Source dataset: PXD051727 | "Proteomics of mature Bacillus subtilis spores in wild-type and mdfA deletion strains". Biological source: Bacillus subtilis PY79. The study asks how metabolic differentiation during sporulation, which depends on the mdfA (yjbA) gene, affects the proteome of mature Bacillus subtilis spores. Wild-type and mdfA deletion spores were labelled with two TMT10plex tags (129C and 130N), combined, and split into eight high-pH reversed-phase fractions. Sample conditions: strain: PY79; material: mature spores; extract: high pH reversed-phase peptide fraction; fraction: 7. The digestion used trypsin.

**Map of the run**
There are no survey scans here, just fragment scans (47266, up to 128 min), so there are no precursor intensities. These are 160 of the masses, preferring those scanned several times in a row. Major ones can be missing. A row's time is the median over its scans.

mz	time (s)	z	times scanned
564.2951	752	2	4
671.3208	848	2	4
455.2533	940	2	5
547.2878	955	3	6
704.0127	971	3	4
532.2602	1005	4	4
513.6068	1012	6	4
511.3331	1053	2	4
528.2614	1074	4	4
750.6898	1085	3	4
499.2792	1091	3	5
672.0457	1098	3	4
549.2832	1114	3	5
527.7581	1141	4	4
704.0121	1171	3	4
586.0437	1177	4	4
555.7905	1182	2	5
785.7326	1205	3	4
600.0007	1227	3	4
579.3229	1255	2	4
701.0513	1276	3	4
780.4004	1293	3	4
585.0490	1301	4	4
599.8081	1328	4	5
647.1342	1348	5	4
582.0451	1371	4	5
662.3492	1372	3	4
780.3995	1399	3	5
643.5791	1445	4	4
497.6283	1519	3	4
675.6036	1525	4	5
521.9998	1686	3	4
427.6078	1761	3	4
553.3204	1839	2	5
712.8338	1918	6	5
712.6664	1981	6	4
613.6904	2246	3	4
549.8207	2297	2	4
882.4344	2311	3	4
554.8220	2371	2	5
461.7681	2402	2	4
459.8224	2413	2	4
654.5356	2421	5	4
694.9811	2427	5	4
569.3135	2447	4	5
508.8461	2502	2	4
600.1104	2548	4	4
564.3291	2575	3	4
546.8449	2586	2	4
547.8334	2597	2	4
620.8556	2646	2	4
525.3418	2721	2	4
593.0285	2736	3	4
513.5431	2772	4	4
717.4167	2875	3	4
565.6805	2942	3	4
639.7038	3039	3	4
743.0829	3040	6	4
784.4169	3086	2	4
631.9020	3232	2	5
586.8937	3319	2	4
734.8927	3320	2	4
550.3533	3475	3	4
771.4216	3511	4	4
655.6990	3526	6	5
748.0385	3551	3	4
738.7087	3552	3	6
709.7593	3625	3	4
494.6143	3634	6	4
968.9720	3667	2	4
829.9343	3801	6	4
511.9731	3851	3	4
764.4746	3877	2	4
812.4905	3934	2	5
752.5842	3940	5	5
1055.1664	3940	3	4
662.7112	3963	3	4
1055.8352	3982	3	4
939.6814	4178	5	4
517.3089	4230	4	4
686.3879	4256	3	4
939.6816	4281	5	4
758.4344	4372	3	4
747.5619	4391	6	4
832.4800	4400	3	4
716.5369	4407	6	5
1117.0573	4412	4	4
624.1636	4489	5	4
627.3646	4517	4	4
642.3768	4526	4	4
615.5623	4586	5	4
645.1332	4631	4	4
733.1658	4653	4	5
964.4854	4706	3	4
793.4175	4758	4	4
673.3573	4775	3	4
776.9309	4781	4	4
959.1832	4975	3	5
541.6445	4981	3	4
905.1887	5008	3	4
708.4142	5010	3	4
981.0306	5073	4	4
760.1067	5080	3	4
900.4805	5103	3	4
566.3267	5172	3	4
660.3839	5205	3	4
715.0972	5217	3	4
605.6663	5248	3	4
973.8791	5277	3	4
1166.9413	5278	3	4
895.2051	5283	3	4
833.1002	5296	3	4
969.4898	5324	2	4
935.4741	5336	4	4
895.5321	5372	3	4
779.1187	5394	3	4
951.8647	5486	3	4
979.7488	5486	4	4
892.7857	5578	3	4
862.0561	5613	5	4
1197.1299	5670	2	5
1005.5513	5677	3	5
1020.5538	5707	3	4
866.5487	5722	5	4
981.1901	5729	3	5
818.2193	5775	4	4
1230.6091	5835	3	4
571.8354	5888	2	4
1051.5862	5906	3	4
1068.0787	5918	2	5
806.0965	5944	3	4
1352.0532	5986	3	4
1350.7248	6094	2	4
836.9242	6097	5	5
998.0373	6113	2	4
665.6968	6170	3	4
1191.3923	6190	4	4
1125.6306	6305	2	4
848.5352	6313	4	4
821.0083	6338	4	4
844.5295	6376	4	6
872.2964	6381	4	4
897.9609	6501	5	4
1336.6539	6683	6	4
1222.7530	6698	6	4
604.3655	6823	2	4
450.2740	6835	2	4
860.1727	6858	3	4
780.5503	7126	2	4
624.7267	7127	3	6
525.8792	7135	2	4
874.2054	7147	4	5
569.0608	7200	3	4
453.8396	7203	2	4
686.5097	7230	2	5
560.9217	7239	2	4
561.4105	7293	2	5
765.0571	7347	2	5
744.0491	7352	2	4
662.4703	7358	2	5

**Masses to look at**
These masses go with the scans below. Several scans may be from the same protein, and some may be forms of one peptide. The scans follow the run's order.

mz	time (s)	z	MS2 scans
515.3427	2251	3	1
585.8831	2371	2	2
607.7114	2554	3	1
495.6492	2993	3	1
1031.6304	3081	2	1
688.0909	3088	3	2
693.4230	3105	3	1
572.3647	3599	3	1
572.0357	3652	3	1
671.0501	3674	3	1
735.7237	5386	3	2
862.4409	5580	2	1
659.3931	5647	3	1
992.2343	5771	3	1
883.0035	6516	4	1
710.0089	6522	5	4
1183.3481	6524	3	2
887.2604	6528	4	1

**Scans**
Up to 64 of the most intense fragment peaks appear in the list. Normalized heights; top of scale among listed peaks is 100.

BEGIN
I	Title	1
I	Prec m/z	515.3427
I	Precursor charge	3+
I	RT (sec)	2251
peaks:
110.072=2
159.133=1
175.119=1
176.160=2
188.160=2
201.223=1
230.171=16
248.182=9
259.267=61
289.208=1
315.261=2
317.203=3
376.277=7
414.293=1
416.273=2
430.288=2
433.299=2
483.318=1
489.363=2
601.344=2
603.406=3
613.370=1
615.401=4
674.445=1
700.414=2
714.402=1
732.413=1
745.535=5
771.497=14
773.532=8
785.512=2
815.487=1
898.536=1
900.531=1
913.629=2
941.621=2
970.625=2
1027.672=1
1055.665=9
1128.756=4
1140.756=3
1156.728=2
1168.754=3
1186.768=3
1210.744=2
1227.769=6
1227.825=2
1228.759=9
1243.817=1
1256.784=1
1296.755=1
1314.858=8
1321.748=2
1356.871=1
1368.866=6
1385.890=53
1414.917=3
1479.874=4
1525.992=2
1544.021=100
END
Candidate peptides: {"[TMT6plex]-SVK[TMT6plex]PANIK[TMT6plex]": "almost certain, 99%"}
Protein: Triosephosphate isomerase (tpiA, P27876)
Ions assigned:
- 376.277: y1 +K[TMT6plex]
- 489.363: y2 +I
- 603.406: y3 +N
- 674.445: y4 +A
- 771.497: y5 +P
- 1128.756: y6 +K[TMT6plex]
- 1227.825: y7 +V
- 317.203: b1 +[TMT6plex]-S
- 416.273: b2 +V
- 773.532: b3 +K[TMT6plex]
- 941.621: b5 +PA
- 1055.665: b6 +N
- 1168.754: b7 +I
- 289.208: a1
- 745.535: a3
- 913.629: a5
- 1027.672: a6
- 1140.756: a7
- 1544.021: precursor
- 230.171: cleaved tag

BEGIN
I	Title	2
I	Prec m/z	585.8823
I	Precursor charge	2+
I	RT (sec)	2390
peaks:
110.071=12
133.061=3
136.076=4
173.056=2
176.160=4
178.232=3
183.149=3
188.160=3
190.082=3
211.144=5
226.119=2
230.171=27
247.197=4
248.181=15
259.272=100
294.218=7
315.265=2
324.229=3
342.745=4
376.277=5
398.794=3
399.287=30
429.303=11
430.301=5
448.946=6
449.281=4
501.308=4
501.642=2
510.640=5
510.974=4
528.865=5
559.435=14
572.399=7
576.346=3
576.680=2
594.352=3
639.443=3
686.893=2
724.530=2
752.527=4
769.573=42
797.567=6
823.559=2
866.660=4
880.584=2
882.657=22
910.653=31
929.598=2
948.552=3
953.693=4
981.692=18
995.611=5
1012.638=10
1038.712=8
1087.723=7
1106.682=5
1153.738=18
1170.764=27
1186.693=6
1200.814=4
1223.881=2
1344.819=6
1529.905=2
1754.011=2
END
Candidate peptides: {"[TMT6plex]-K[TMT6plex]PIIAGN": "highly likely, 95%"}
Protein: Triosephosphate isomerase (tpiA, P27876)
Ions assigned:
- 133.061: y1 +N
- 190.082: y2 +G
- 797.567: b3 +[TMT6plex]-K[TMT6plex]PI
- 910.653: b4 +I
- 981.692: b5 +A
- 1038.712: b6 +G
- 173.056: y2-NH3
- 559.435: a1
- 769.573: a3
- 882.657: a4
- 953.693: a5
- 1170.764: precursor
- 324.229: int PII
- 230.171: cleaved tag

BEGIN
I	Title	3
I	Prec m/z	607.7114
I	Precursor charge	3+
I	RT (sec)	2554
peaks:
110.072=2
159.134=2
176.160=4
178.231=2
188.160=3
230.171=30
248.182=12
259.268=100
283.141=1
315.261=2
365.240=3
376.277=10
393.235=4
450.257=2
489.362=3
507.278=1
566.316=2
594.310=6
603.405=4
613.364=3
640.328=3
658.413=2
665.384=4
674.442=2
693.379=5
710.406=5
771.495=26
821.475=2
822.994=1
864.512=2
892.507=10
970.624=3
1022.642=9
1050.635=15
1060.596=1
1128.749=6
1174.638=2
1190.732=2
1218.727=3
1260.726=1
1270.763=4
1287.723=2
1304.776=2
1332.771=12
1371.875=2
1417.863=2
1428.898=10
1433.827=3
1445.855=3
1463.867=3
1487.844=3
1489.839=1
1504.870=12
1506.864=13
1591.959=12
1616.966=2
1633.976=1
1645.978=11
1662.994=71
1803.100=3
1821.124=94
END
Relative to scan 1, the neutral mass is about 277.11 Da heavier. Recurring here: that scan's y1, y2, y3, y4, y5 and y6. Moved by the same mass: that scan's b1 to 594.310 (b4 here), b2 to 693.379 (b5 here), b3 to 1050.635 (b6 here), b5 to 1218.727 (b8 here), b6 to 1332.771 (b9 here).
Candidate peptides: {"[TMT6plex]-YGGSVK[TMT6plex]PANIK[TMT6plex]": "almost certain, 99%"}
Protein: Triosephosphate isomerase (tpiA, P27876)
Ions assigned:
- 376.277: y1 +K[TMT6plex]
- 489.362: y2 +I
- 603.405: y3 +N
- 674.442: y4 +A
- 771.495: y5 +P
- 1128.749: y6 +K[TMT6plex]
- 1371.875: y9 +GSV
- 1428.898: y10 +G
- 393.235: b1 +[TMT6plex]-Y
- 450.257: b2 +G
- 507.278: b3 +G
- 594.310: b4 +S
- 693.379: b5 +V
- 1050.635: b6 +K[TMT6plex]
- 1218.727: b8 +PA
- 1332.771: b9 +N
- 1445.855: b10 +I
- 365.240: a1
- 566.316: a4
- 665.384: a5
- 1022.642: a6
- 1190.732: a8
- 1304.776: a9
- 1417.863: a10
- 1821.124: precursor
- 283.141: int PAN
- 230.171: cleaved tag

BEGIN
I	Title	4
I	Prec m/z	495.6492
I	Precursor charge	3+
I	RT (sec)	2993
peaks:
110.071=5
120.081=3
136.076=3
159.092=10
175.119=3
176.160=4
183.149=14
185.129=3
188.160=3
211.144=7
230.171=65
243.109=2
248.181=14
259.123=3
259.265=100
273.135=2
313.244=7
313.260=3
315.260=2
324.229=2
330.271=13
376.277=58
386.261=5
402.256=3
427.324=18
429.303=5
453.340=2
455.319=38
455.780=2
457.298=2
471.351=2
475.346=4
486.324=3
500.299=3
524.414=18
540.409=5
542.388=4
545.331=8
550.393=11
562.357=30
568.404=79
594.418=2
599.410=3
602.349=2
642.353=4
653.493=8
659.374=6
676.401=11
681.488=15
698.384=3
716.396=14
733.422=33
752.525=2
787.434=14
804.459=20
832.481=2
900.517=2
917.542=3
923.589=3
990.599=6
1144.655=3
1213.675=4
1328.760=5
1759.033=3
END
Candidate peptides: {"K[TMT6plex]PIIAGNWK[TMT6plex]": "highly likely, 95%"}
Protein: Triosephosphate isomerase (tpiA, P27876)
Ions assigned:
- 376.277: y1 +K[TMT6plex]
- 562.357: y2 +W
- 676.401: y3 +N
- 733.422: y4 +G
- 804.459: y5 +A
- 917.542: y6 +I
- 455.319: b2 +K[TMT6plex]P
- 568.404: b3 +I
- 681.488: b4 +I
- 752.525: b5 +A
- 923.589: b7 +GN
- 545.331: y2-NH3
- 659.374: y3-NH3
- 716.396: y4-NH3
- 787.434: y5-NH3
- 900.517: y6-NH3
- 550.393: b3-H2O
- 330.271: a1
- 427.324: a2
- 540.409: a3
- 653.493: a4
- 183.149: int PI-CO
- 185.129: int IA
- 211.144: int PI
- 243.109: int AGN
- 324.229: int PII
- 159.092: immonium W
- 230.171: cleaved tag

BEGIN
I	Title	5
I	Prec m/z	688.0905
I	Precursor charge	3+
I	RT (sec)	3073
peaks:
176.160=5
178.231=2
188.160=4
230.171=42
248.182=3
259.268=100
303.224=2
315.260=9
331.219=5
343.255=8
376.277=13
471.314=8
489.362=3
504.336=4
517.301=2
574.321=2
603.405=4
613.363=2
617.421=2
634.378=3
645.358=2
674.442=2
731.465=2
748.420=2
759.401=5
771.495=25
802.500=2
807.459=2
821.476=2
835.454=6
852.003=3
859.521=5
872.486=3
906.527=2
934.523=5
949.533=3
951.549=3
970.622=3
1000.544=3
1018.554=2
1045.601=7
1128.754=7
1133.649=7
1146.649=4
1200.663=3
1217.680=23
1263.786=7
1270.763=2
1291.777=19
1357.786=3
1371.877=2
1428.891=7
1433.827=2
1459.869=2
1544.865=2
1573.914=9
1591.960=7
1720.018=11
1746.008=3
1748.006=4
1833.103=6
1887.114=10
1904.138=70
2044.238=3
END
Relative to scan 3, this peptide measures about 241.14 Da heavier. Recurring here: scan 3's y1, y2, y3, y4, y5, y6, y9 and y10. Shifted by that mass: scan 3's b1 to 634.378 (b3 here), b3 to 748.420 (b5 here), b4 to 835.454 (b6 here), b5 to 934.523 (b7 here), b6 to 1291.777 (b8 here).
Candidate peptides: {"[TMT6plex]-IQYGGSVK[TMT6plex]PANIK[TMT6plex]": "almost certain, 99%"}
Protein: Triosephosphate isomerase (tpiA, P27876)
Ions assigned:
- 376.277: y1 +K[TMT6plex]
- 489.362: y2 +I
- 603.405: y3 +N
- 674.442: y4 +A
- 771.495: y5 +P
- 1128.754: y6 +K[TMT6plex]
- 1371.877: y9 +GSV
- 1428.891: y10 +G
- 1591.960: y11 +Y
- 1720.018: y12 +Q
- 343.255: b1 +[TMT6plex]-I
- 471.314: b2 +Q
- 634.378: b3 +Y
- 748.420: b5 +GG
- 835.454: b6 +S
- 934.523: b7 +V
- 1291.777: b8 +K[TMT6plex]
- 1459.869: b10 +PA
- 1573.914: b11 +N
- 852.003: y12-NH3^2
- 315.260: a1
- 807.459: a6
- 906.527: a7
- 1263.786: a8
- 230.171: cleaved tag

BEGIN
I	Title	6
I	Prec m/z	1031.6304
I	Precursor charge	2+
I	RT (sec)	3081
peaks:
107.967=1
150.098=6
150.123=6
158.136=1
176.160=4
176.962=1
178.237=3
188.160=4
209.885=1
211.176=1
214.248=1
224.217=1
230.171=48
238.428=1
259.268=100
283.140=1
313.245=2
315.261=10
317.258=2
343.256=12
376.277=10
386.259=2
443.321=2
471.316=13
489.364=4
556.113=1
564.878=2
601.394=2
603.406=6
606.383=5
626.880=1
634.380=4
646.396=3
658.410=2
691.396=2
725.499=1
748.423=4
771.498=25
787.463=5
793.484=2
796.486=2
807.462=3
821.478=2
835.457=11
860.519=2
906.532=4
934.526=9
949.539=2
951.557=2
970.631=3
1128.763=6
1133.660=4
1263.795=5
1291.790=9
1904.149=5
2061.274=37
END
The same neutral mass as scan 5, at another charge and at about the same time. Recurring here: that scan's b6, b7, b8, y1, y2, y3, y5 and y6.
Candidate peptides: {"[TMT6plex]-IQYGGSVK[TMT6plex]PANIK[TMT6plex]": "almost certain, 99%"}
Protein: Triosephosphate isomerase (tpiA, P27876)
Ions assigned:
- 376.277: y1 +K[TMT6plex]
- 489.364: y2 +I
- 603.406: y3 +N
- 771.498: y5 +PA
- 1128.763: y6 +K[TMT6plex]
- 564.878: y6^2
- 796.486: y11^2
- 860.519: y12^2 +Q
- 343.256: b1 +[TMT6plex]-I
- 471.316: b2 +Q
- 634.380: b3 +Y
- 691.396: b4 +G
- 748.423: b5 +G
- 835.457: b6 +S
- 934.526: b7 +V
- 1291.790: b8 +K[TMT6plex]
- 646.396: b8^2
- 787.463: b11^2 +PAN
- 315.261: a1
- 443.321: a2
- 606.383: a3
- 807.462: a6
- 906.532: a7
- 1263.795: a8
- 283.140: int PAN
- 601.394: int GSVK[TMT6plex]
- 230.171: cleaved tag

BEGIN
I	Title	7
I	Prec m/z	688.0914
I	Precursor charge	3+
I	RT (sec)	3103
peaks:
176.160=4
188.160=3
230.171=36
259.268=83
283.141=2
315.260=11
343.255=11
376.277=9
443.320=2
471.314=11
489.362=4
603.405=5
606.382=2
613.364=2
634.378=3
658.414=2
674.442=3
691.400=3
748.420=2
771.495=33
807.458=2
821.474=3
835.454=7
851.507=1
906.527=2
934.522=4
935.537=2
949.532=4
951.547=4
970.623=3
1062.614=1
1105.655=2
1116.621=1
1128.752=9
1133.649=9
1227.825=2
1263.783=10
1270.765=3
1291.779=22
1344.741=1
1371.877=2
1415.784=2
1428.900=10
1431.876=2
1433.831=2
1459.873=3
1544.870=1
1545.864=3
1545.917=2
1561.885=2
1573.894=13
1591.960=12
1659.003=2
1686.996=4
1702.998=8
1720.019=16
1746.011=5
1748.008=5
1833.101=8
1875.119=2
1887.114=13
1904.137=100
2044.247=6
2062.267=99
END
Same precursor as scan 5. The peaks in common include scan 5's y3, y4, y5, y6, y9, y10, y11 and y12.
Candidate peptides: {"[TMT6plex]-IQYGGSVK[TMT6plex]PANIK[TMT6plex]": "almost certain, 99%"}
Protein: Triosephosphate isomerase (tpiA, P27876)
Ions assigned:
- 376.277: y1 +K[TMT6plex]
- 489.362: y2 +I
- 603.405: y3 +N
- 674.442: y4 +A
- 771.495: y5 +P
- 1128.752: y6 +K[TMT6plex]
- 1227.825: y7 +V
- 1371.877: y9 +GS
- 1428.900: y10 +G
- 1591.960: y11 +Y
- 1720.019: y12 +Q
- 343.255: b1 +[TMT6plex]-I
- 471.314: b2 +Q
- 634.378: b3 +Y
- 691.400: b4 +G
- 748.420: b5 +G
- 835.454: b6 +S
- 934.522: b7 +V
- 1291.779: b8 +K[TMT6plex]
- 1459.873: b10 +PA
- 1686.996: b12 +NI
- 1702.998: y12-NH3
- 851.507: y12-H2O^2
- 315.260: a1
- 443.320: a2
- 606.382: a3
- 807.458: a6
- 906.527: a7
- 1263.783: a8
- 1431.876: a10
- 1659.003: a12
- 2062.267: precursor
- 283.141: int PAN
- 230.171: cleaved tag

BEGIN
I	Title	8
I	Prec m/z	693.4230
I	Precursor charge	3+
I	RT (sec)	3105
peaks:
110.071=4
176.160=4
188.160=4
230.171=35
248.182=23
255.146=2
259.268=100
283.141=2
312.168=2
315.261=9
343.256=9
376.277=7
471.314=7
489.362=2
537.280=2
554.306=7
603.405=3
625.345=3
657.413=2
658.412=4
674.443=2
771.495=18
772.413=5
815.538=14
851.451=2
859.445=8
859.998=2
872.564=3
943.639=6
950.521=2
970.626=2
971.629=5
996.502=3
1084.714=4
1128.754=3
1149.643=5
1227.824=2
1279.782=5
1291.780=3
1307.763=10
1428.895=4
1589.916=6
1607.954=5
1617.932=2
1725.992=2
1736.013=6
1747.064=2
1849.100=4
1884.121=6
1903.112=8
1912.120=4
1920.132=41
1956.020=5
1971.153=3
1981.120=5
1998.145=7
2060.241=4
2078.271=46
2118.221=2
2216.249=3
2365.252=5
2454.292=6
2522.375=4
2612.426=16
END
Candidate peptides: unassigned

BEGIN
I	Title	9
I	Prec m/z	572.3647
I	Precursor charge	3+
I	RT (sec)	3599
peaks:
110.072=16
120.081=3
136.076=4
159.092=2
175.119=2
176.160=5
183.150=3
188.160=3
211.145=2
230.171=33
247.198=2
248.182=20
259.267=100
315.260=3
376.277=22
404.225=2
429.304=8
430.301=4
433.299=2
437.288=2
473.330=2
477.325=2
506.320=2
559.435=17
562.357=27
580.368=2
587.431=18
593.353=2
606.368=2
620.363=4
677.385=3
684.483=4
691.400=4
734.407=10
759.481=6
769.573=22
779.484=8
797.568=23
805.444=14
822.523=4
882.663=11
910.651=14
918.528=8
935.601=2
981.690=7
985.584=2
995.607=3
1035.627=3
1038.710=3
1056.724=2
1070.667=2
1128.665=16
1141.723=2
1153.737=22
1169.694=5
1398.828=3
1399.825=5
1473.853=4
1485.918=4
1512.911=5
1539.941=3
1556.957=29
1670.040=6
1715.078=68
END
Against scan 4, the neutral mass is about 230.15 Da heavier. The peaks in common include scan 4's y1 and y2. Moved by the same mass: scan 4's b7 to 1153.737.
Candidate peptides: {"[TMT6plex]-K[TMT6plex]PIIAGN[Deamidated]WK[TMT6plex]": "almost certain, 99%"}
Protein: Triosephosphate isomerase (tpiA, P27876)
Ions assigned:
- 376.277: y1 +K[TMT6plex]
- 562.357: y2 +W
- 677.385: y3 +N[Deamidated]
- 734.407: y4 +G
- 805.444: y5 +A
- 918.528: y6 +I
- 1128.665: y8 +PI
- 587.431: b1 +[TMT6plex]-K[TMT6plex]
- 684.483: b2 +P
- 797.568: b3 +I
- 910.651: b4 +I
- 981.690: b5 +A
- 1038.710: b6 +G
- 1153.737: b7 +N[Deamidated]
- 559.435: a1
- 769.573: a3
- 882.663: a4
- 1715.078: precursor
- 159.092: immonium W
- 230.171: cleaved tag

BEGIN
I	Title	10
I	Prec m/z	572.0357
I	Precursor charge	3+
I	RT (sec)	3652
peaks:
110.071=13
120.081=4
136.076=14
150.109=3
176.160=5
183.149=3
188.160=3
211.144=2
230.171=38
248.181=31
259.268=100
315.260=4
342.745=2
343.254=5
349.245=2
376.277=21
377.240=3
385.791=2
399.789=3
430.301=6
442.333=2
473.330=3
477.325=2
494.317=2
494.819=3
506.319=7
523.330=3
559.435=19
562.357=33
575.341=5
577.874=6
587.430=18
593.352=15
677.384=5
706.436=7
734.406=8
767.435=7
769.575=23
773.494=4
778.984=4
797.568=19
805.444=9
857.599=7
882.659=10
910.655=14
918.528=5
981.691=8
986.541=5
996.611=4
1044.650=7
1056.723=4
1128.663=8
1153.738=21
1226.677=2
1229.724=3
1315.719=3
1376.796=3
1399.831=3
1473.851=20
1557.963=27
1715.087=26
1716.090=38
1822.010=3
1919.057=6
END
Against scan 4, the neutral mass is about 229.16 Da heavier. The peaks in common include that scan's y1 and y2. Moved by the same mass: that scan's b3 to 797.568, b4 to 910.655, b5 to 981.691.
Candidate peptides: {"[TMT6plex]-K[TMT6plex]PIIAGNWK[TMT6plex]": "almost certain, 99%"}
Protein: Triosephosphate isomerase (tpiA, P27876)
Ions assigned:
- 376.277: y1 +K[TMT6plex]
- 562.357: y2 +W
- 587.430: b1 +[TMT6plex]-K[TMT6plex]
- 342.745: b2^2 +P
- 797.568: b3 +I
- 910.655: b4 +I
- 981.691: b5 +A
- 559.435: a1
- 769.575: a3
- 882.659: a4
- 230.171: cleaved tag

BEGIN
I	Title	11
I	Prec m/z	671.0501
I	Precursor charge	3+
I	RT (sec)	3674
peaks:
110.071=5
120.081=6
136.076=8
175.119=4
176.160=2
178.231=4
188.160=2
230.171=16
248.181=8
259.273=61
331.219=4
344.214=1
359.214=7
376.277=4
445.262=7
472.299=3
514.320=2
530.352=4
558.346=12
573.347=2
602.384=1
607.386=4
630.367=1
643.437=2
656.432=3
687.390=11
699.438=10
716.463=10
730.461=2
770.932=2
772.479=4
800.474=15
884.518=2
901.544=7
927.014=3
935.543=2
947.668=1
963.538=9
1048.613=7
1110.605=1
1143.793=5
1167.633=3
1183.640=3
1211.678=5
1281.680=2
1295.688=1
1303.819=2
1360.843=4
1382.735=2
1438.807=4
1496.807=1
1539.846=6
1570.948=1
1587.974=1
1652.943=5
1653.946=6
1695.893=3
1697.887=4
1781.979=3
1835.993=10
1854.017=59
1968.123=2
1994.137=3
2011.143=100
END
Candidate peptides: {"[TMT6plex]-ELTGGLYFGQPSK[TMT6plex]R": "almost certain, 99%"}
Protein: 3-isopropylmalate dehydrogenase (leuB, P05645)
Ions assigned:
- 175.119: y1 +R
- 716.463: y4 +PSK[TMT6plex]
- 901.544: y6 +GQ
- 1048.613: y7 +F
- 1211.678: y8 +Y
- 1438.807: y11 +GGL
- 1539.846: y12 +T
- 1652.943: y13 +L
- 359.214: b1 +[TMT6plex]-E
- 472.299: b2 +L
- 573.347: b3 +T
- 630.367: b4 +G
- 687.390: b5 +G
- 800.474: b6 +L
- 963.538: b7 +Y
- 1110.605: b8 +F
- 1167.633: b9 +G
- 1295.688: b10 +Q
- 602.384: y3-NH3
- 699.438: y4-NH3
- 884.518: y6-NH3
- 331.219: a1
- 772.479: a6
- 935.543: a7
- 2011.143: precursor
- 120.081: immonium F
- 136.076: immonium Y
- 230.171: cleaved tag
- 1653.946: y13 M+1

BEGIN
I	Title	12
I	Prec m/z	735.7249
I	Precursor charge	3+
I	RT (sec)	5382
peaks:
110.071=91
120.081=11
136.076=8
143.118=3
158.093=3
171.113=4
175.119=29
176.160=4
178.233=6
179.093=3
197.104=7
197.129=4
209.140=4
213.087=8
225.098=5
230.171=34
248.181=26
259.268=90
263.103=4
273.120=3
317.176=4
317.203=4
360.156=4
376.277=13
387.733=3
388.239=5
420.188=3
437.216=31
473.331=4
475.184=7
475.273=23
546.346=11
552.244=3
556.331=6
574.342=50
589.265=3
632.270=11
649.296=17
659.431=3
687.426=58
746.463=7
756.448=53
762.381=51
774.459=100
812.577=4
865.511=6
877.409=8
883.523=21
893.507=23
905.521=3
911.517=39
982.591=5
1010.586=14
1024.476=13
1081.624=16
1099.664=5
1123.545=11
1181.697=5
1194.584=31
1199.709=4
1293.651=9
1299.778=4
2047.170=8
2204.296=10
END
Candidate peptides: unassigned

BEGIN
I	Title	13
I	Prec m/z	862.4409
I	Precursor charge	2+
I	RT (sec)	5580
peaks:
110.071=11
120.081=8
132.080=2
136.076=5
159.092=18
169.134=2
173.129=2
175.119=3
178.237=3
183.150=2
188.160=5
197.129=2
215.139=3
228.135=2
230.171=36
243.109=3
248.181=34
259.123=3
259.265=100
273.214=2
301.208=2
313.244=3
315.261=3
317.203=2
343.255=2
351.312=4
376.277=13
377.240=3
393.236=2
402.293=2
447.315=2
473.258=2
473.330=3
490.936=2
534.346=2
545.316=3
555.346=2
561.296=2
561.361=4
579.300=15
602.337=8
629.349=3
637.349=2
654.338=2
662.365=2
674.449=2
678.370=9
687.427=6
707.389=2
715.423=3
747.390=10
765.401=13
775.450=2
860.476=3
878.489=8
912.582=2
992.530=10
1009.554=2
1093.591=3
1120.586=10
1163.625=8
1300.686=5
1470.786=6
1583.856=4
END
Candidate peptides: no confident match

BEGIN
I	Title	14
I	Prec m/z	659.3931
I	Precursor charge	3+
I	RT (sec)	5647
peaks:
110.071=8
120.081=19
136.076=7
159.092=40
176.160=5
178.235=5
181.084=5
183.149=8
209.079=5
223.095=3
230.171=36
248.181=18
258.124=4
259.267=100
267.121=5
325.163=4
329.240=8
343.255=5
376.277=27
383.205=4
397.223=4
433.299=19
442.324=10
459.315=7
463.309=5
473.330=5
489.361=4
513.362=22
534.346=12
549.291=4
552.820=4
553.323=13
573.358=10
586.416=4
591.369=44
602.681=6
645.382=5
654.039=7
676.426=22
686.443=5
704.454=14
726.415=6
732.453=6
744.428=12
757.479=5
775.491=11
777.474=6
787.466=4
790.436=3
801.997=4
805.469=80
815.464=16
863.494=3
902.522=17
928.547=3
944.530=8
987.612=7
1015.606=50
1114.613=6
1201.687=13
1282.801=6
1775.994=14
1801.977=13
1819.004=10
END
Candidate peptides: {"[TMT6plex]-VIAYEPIWAIGTGK[TMT6plex]": "almost certain, 99%"}
Protein: Triosephosphate isomerase (tpiA, P27876)
Ions assigned:
- 376.277: y1 +K[TMT6plex]
- 433.299: y2 +G
- 534.346: y3 +T
- 591.369: y4 +G
- 704.454: y5 +I
- 775.491: y6 +A
- 329.240: b1 +[TMT6plex]-V
- 442.324: b2 +I
- 513.362: b3 +A
- 676.426: b4 +Y
- 805.469: b5 +E
- 902.522: b6 +P
- 1015.606: b7 +I
- 1201.687: b8 +W
- 573.358: y4-H2O
- 686.443: y5-H2O
- 757.479: y6-H2O
- 815.464: y13-H2O^2
- 777.474: a5
- 987.612: a7
- 258.124: int WA
- 397.223: int PIW
- 136.076: immonium Y
- 159.092: immonium W
- 230.171: cleaved tag

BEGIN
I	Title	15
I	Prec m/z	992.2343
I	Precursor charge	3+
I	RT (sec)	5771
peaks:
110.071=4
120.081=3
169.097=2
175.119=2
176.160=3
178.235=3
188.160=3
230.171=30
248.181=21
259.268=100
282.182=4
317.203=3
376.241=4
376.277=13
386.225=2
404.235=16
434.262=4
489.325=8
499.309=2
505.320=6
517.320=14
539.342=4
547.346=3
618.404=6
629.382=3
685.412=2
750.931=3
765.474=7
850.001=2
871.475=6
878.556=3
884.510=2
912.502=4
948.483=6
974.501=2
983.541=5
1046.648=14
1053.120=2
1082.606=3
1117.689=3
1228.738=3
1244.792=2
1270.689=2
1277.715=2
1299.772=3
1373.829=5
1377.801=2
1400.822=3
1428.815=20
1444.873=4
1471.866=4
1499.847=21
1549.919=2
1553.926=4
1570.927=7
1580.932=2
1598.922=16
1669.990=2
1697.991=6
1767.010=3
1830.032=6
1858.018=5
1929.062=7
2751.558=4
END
Candidate peptides: {"[TMT6plex]-SSIPAADK[TMT6plex]AEAVVC[Carbamidomethyl]APALFLEK[TMT6plex]": "almost certain, 99%"}
Protein: Triosephosphate isomerase (tpiA, P27876)
Ions assigned:
- 376.277: y1 +K[TMT6plex]
- 505.320: y2 +E
- 618.404: y3 +L
- 765.474: y4 +F
- 878.556: y5 +L
- 1046.648: y7 +PA
- 1117.689: y8 +A
- 1277.715: y9 +C[Carbamidomethyl]
- 317.203: b1 +[TMT6plex]-S
- 404.235: b2 +S
- 517.320: b3 +I
- 685.412: b5 +PA
- 871.475: b7 +AD
- 1228.738: b8 +K[TMT6plex]
- 1299.772: b9 +A
- 1428.815: b10 +E
- 1499.847: b11 +A
- 1598.922: b12 +V
- 1697.991: b13 +V
- 1858.018: b14 +C[Carbamidomethyl]
- 1929.062: b15 +A
- 386.225: b2-H2O
- 499.309: b3-H2O
- 376.241: a2
- 489.325: a3
- 1400.822: a10
- 1471.866: a11
- 1570.927: a12
- 1669.990: a13
- 1830.032: a14
- 169.097: int PA
- 282.182: int IPA
- 629.382: int K[TMT6plex]AEA
- 120.081: immonium F
- 230.171: cleaved tag

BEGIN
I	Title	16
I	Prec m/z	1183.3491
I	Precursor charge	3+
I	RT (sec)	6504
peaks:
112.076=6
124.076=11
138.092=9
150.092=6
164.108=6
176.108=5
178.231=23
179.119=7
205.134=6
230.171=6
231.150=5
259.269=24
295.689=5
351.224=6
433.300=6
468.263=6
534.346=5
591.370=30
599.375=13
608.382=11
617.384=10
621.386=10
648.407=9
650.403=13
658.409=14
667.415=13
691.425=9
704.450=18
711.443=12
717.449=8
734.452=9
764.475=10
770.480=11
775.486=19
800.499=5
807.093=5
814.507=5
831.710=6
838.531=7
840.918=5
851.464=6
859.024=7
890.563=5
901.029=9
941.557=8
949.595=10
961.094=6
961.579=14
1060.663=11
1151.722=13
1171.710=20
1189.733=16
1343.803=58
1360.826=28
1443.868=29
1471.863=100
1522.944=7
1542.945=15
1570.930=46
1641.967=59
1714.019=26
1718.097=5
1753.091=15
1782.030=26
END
Candidate peptides: {"[TMT6plex]-K[TMT6plex]GLAGLSEEQVAASVIAYEPIWAIGTGK[TMT6plex] at M+2": "highly likely, 90%"}
Protein: Triosephosphate isomerase (tpiA, P27876)
Ions assigned:
- 433.300: y2 +GK[TMT6plex]
- 534.346: y3 +T
- 591.370: y4 +G
- 704.450: y5 +I
- 775.486: y6 +A
- 961.579: y7 +W
- 1171.710: y9 +PI
- 1343.803: b9
- 1471.863: b10 +Q
- 1570.930: b11 +V
- 1641.967: b12 +A
- 599.375: b8-NH3^2
- 1782.030: b14-H2O
- 1443.868: a10
- 468.263: int PIWA
- 230.171: cleaved tag

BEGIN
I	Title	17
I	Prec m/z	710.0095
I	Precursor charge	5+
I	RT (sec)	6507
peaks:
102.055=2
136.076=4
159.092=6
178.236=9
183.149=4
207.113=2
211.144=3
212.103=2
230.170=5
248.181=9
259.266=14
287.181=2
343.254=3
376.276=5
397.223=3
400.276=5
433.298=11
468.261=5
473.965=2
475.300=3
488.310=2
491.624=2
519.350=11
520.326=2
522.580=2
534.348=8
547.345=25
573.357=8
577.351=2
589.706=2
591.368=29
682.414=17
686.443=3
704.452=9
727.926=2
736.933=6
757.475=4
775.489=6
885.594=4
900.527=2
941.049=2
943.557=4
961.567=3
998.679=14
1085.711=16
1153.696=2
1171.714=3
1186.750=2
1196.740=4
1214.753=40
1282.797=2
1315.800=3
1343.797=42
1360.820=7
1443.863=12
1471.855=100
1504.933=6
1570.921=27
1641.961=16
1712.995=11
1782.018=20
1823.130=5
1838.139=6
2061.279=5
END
Relative to scan 14, this peptide measures about 1569.85 Da heavier. The peaks in common include that scan's y1, y2, y3, y4, y5 and y6.
Candidate peptides: {"[TMT6plex]-K[TMT6plex]GLAGLSEEQVAASVIAYEPIWAIGTGK[TMT6plex]": "almost certain, 99%"}
Protein: Triosephosphate isomerase (tpiA, P27876)
Ions assigned:
- 376.276: y1 +K[TMT6plex]
- 433.298: y2 +G
- 534.348: y3 +T
- 591.368: y4 +G
- 704.452: y5 +I
- 775.489: y6 +A
- 961.567: y7 +W
- 1171.714: y9 +PI
- 885.594: b5
- 998.679: b6 +L
- 1085.711: b7 +S
- 1214.753: b8 +E
- 1343.797: b9 +E
- 1471.855: b10 +Q
- 1570.921: b11 +V
- 1641.961: b12 +A
- 1712.995: b13 +A
- 900.527: b14^2 +S
- 573.357: y4-H2O
- 287.181: y4-H2O^2
- 686.443: y5-H2O
- 757.475: y6-H2O
- 943.557: y7-H2O
- 1153.696: y9-H2O
- 577.351: y9-H2O^2
- 1196.740: b8-H2O
- 1782.018: b14-H2O
- 941.049: b15-H2O^2
- 1186.750: a8
- 1315.800: a9
- 1443.863: a10
- 183.149: int PI-CO
- 211.144: int PI
- 397.223: int PIW
- 468.261: int PIWA
- 102.055: immonium E
- 136.076: immonium Y
- 159.092: immonium W
- 230.170: cleaved tag

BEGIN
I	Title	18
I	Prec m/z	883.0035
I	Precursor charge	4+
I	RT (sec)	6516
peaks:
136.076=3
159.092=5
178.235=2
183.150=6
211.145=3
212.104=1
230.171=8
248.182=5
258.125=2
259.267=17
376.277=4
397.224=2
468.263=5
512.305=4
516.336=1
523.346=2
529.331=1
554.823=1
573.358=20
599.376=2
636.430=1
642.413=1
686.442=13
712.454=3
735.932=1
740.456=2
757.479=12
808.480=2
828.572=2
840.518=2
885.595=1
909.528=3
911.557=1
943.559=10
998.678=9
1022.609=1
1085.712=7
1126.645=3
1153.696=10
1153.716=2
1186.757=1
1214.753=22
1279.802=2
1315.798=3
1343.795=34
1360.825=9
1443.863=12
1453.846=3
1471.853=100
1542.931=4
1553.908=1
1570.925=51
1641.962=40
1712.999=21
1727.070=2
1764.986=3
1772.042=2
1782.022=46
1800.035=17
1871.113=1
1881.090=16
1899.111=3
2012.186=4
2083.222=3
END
Candidate peptides: no reliable match

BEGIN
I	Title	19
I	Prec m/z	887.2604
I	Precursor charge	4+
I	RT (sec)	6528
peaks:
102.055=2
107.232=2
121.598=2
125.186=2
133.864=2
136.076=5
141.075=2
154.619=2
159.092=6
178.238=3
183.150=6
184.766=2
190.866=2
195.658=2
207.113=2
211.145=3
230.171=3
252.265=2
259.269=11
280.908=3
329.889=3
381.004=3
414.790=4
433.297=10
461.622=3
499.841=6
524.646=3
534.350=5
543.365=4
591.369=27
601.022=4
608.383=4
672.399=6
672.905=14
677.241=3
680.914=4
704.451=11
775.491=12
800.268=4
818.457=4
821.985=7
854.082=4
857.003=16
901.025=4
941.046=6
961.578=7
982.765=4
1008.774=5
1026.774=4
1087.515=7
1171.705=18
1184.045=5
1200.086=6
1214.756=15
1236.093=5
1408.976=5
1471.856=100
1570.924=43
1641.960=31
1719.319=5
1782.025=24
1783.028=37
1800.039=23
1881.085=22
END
Same neutral mass as scan 17, at another charge and at about the same time. Shared peaks include scan 17's b12, y2, y3, y4, y5, y6, y7 and y9.
Candidate peptides: {"[TMT6plex]-K[TMT6plex]GLAGLSEEQVAASVIAYEPIWAIGTGK[TMT6plex]": "almost certain, 99%"}
Protein: Triosephosphate isomerase (tpiA, P27876)
Ions assigned:
- 433.297: y2 +GK[TMT6plex]
- 534.350: y3 +T
- 591.369: y4 +G
- 704.451: y5 +I
- 775.491: y6 +A
- 961.578: y7 +W
- 1171.705: y9 +PI
- 414.790: b4^2
- 499.841: b6^2 +GL
- 543.365: b7^2 +S
- 1214.756: b8 +E
- 672.399: b9^2 +E
- 1471.856: b10 +Q
- 1570.924: b11 +V
- 1641.960: b12 +A
- 857.003: b13^2 +A
- 1800.039: b14 +S
- 1782.025: b14-H2O
- 1881.085: b15-H2O
- 941.046: b15-H2O^2
- 183.150: int PI-CO
- 211.145: int PI
- 102.055: immonium E
- 136.076: immonium Y
- 159.092: immonium W
- 230.171: cleaved tag
- 1783.028: b14-H2O M+1

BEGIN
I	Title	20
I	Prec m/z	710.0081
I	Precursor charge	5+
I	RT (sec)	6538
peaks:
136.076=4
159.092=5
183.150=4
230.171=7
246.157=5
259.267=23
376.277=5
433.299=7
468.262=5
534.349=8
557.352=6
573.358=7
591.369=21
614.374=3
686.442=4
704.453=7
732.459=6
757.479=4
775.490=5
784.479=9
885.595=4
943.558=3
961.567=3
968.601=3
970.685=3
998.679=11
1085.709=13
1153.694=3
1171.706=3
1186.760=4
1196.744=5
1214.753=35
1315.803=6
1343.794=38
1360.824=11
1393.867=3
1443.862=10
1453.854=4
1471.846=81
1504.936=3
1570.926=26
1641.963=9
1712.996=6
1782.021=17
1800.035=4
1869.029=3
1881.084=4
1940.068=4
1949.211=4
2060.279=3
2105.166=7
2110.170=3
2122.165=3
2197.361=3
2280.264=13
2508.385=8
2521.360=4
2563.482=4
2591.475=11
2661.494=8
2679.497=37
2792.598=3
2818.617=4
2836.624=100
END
Same precursor as scan 17. Shared peaks include scan 17's y1, y2, y3, y4, y5, y6, y7 and y9.
Candidate peptides: {"[TMT6plex]-K[TMT6plex]GLAGLSEEQVAASVIAYEPIWAIGTGK[TMT6plex]": "almost certain, 99%"}
Protein: Triosephosphate isomerase (tpiA, P27876)
Ions assigned:
- 376.277: y1 +K[TMT6plex]
- 433.299: y2 +G
- 534.349: y3 +T
- 591.369: y4 +G
- 704.453: y5 +I
- 775.490: y6 +A
- 961.567: y7 +W
- 1171.706: y9 +PI
- 885.595: b5
- 998.679: b6 +L
- 1085.709: b7 +S
- 1214.753: b8 +E
- 1343.794: b9 +E
- 1471.846: b10 +Q
- 1570.926: b11 +V
- 1641.963: b12 +A
- 1712.996: b13 +A
- 1800.035: b14 +S
- 573.358: y4-H2O
- 686.442: y5-H2O
- 757.479: y6-H2O
- 943.558: y7-H2O
- 1153.694: y9-H2O
- 1196.744: b8-H2O
- 1453.854: b10-H2O
- 1782.021: b14-H2O
- 1881.084: b15-H2O
- 970.685: a6
- 1186.760: a8
- 1315.803: a9
- 1443.862: a10
- 468.262: int PIWA
- 136.076: immonium Y
- 159.092: immonium W
- 230.171: cleaved tag

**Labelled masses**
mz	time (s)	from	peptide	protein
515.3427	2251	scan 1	[TMT6plex]-SVK[TMT6plex]PANIK[TMT6plex]	tpiA
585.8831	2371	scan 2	[TMT6plex]-K[TMT6plex]PIIAGN	tpiA
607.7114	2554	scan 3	[TMT6plex]-YGGSVK[TMT6plex]PANIK[TMT6plex]	tpiA
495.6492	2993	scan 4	K[TMT6plex]PIIAGNWK[TMT6plex]	tpiA
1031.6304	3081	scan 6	[TMT6plex]-IQYGGSVK[TMT6plex]PANIK[TMT6plex]	tpiA
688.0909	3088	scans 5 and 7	[TMT6plex]-IQYGGSVK[TMT6plex]PANIK[TMT6plex]	tpiA
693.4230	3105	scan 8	no label	-
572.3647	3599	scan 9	[TMT6plex]-K[TMT6plex]PIIAGN[Deamidated]WK[TMT6plex]	tpiA
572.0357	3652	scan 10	[TMT6plex]-K[TMT6plex]PIIAGNWK[TMT6plex]	tpiA
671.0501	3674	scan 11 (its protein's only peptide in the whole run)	[TMT6plex]-ELTGGLYFGQPSK[TMT6plex]R	leuB (rests on one peptide)
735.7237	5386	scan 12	no label	-
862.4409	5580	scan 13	no label	-
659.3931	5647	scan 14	[TMT6plex]-VIAYEPIWAIGTGK[TMT6plex]	tpiA
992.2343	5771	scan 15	[TMT6plex]-SSIPAADK[TMT6plex]AEAVVC[Carbamidomethyl]APALFLEK[TMT6plex]	tpiA
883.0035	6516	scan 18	no label	-
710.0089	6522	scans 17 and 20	[TMT6plex]-K[TMT6plex]GLAGLSEEQVAASVIAYEPIWAIGTGK[TMT6plex]	tpiA
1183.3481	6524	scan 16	[TMT6plex]-K[TMT6plex]GLAGLSEEQVAASVIAYEPIWAIGTGK[TMT6plex] at M+2	tpiA
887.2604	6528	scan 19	[TMT6plex]-K[TMT6plex]GLAGLSEEQVAASVIAYEPIWAIGTGK[TMT6plex]	tpiA

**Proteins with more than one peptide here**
- Scans 1, 2, 3, 4, 5, 6, 7, 9, 10, 14, 15, 16, 17, 19 and 20: 8 peptides of Triosephosphate isomerase (tpiA, P27876). These scans cover residues 3-11, 28-49, 149-176 and 208-220 of its 253 residues.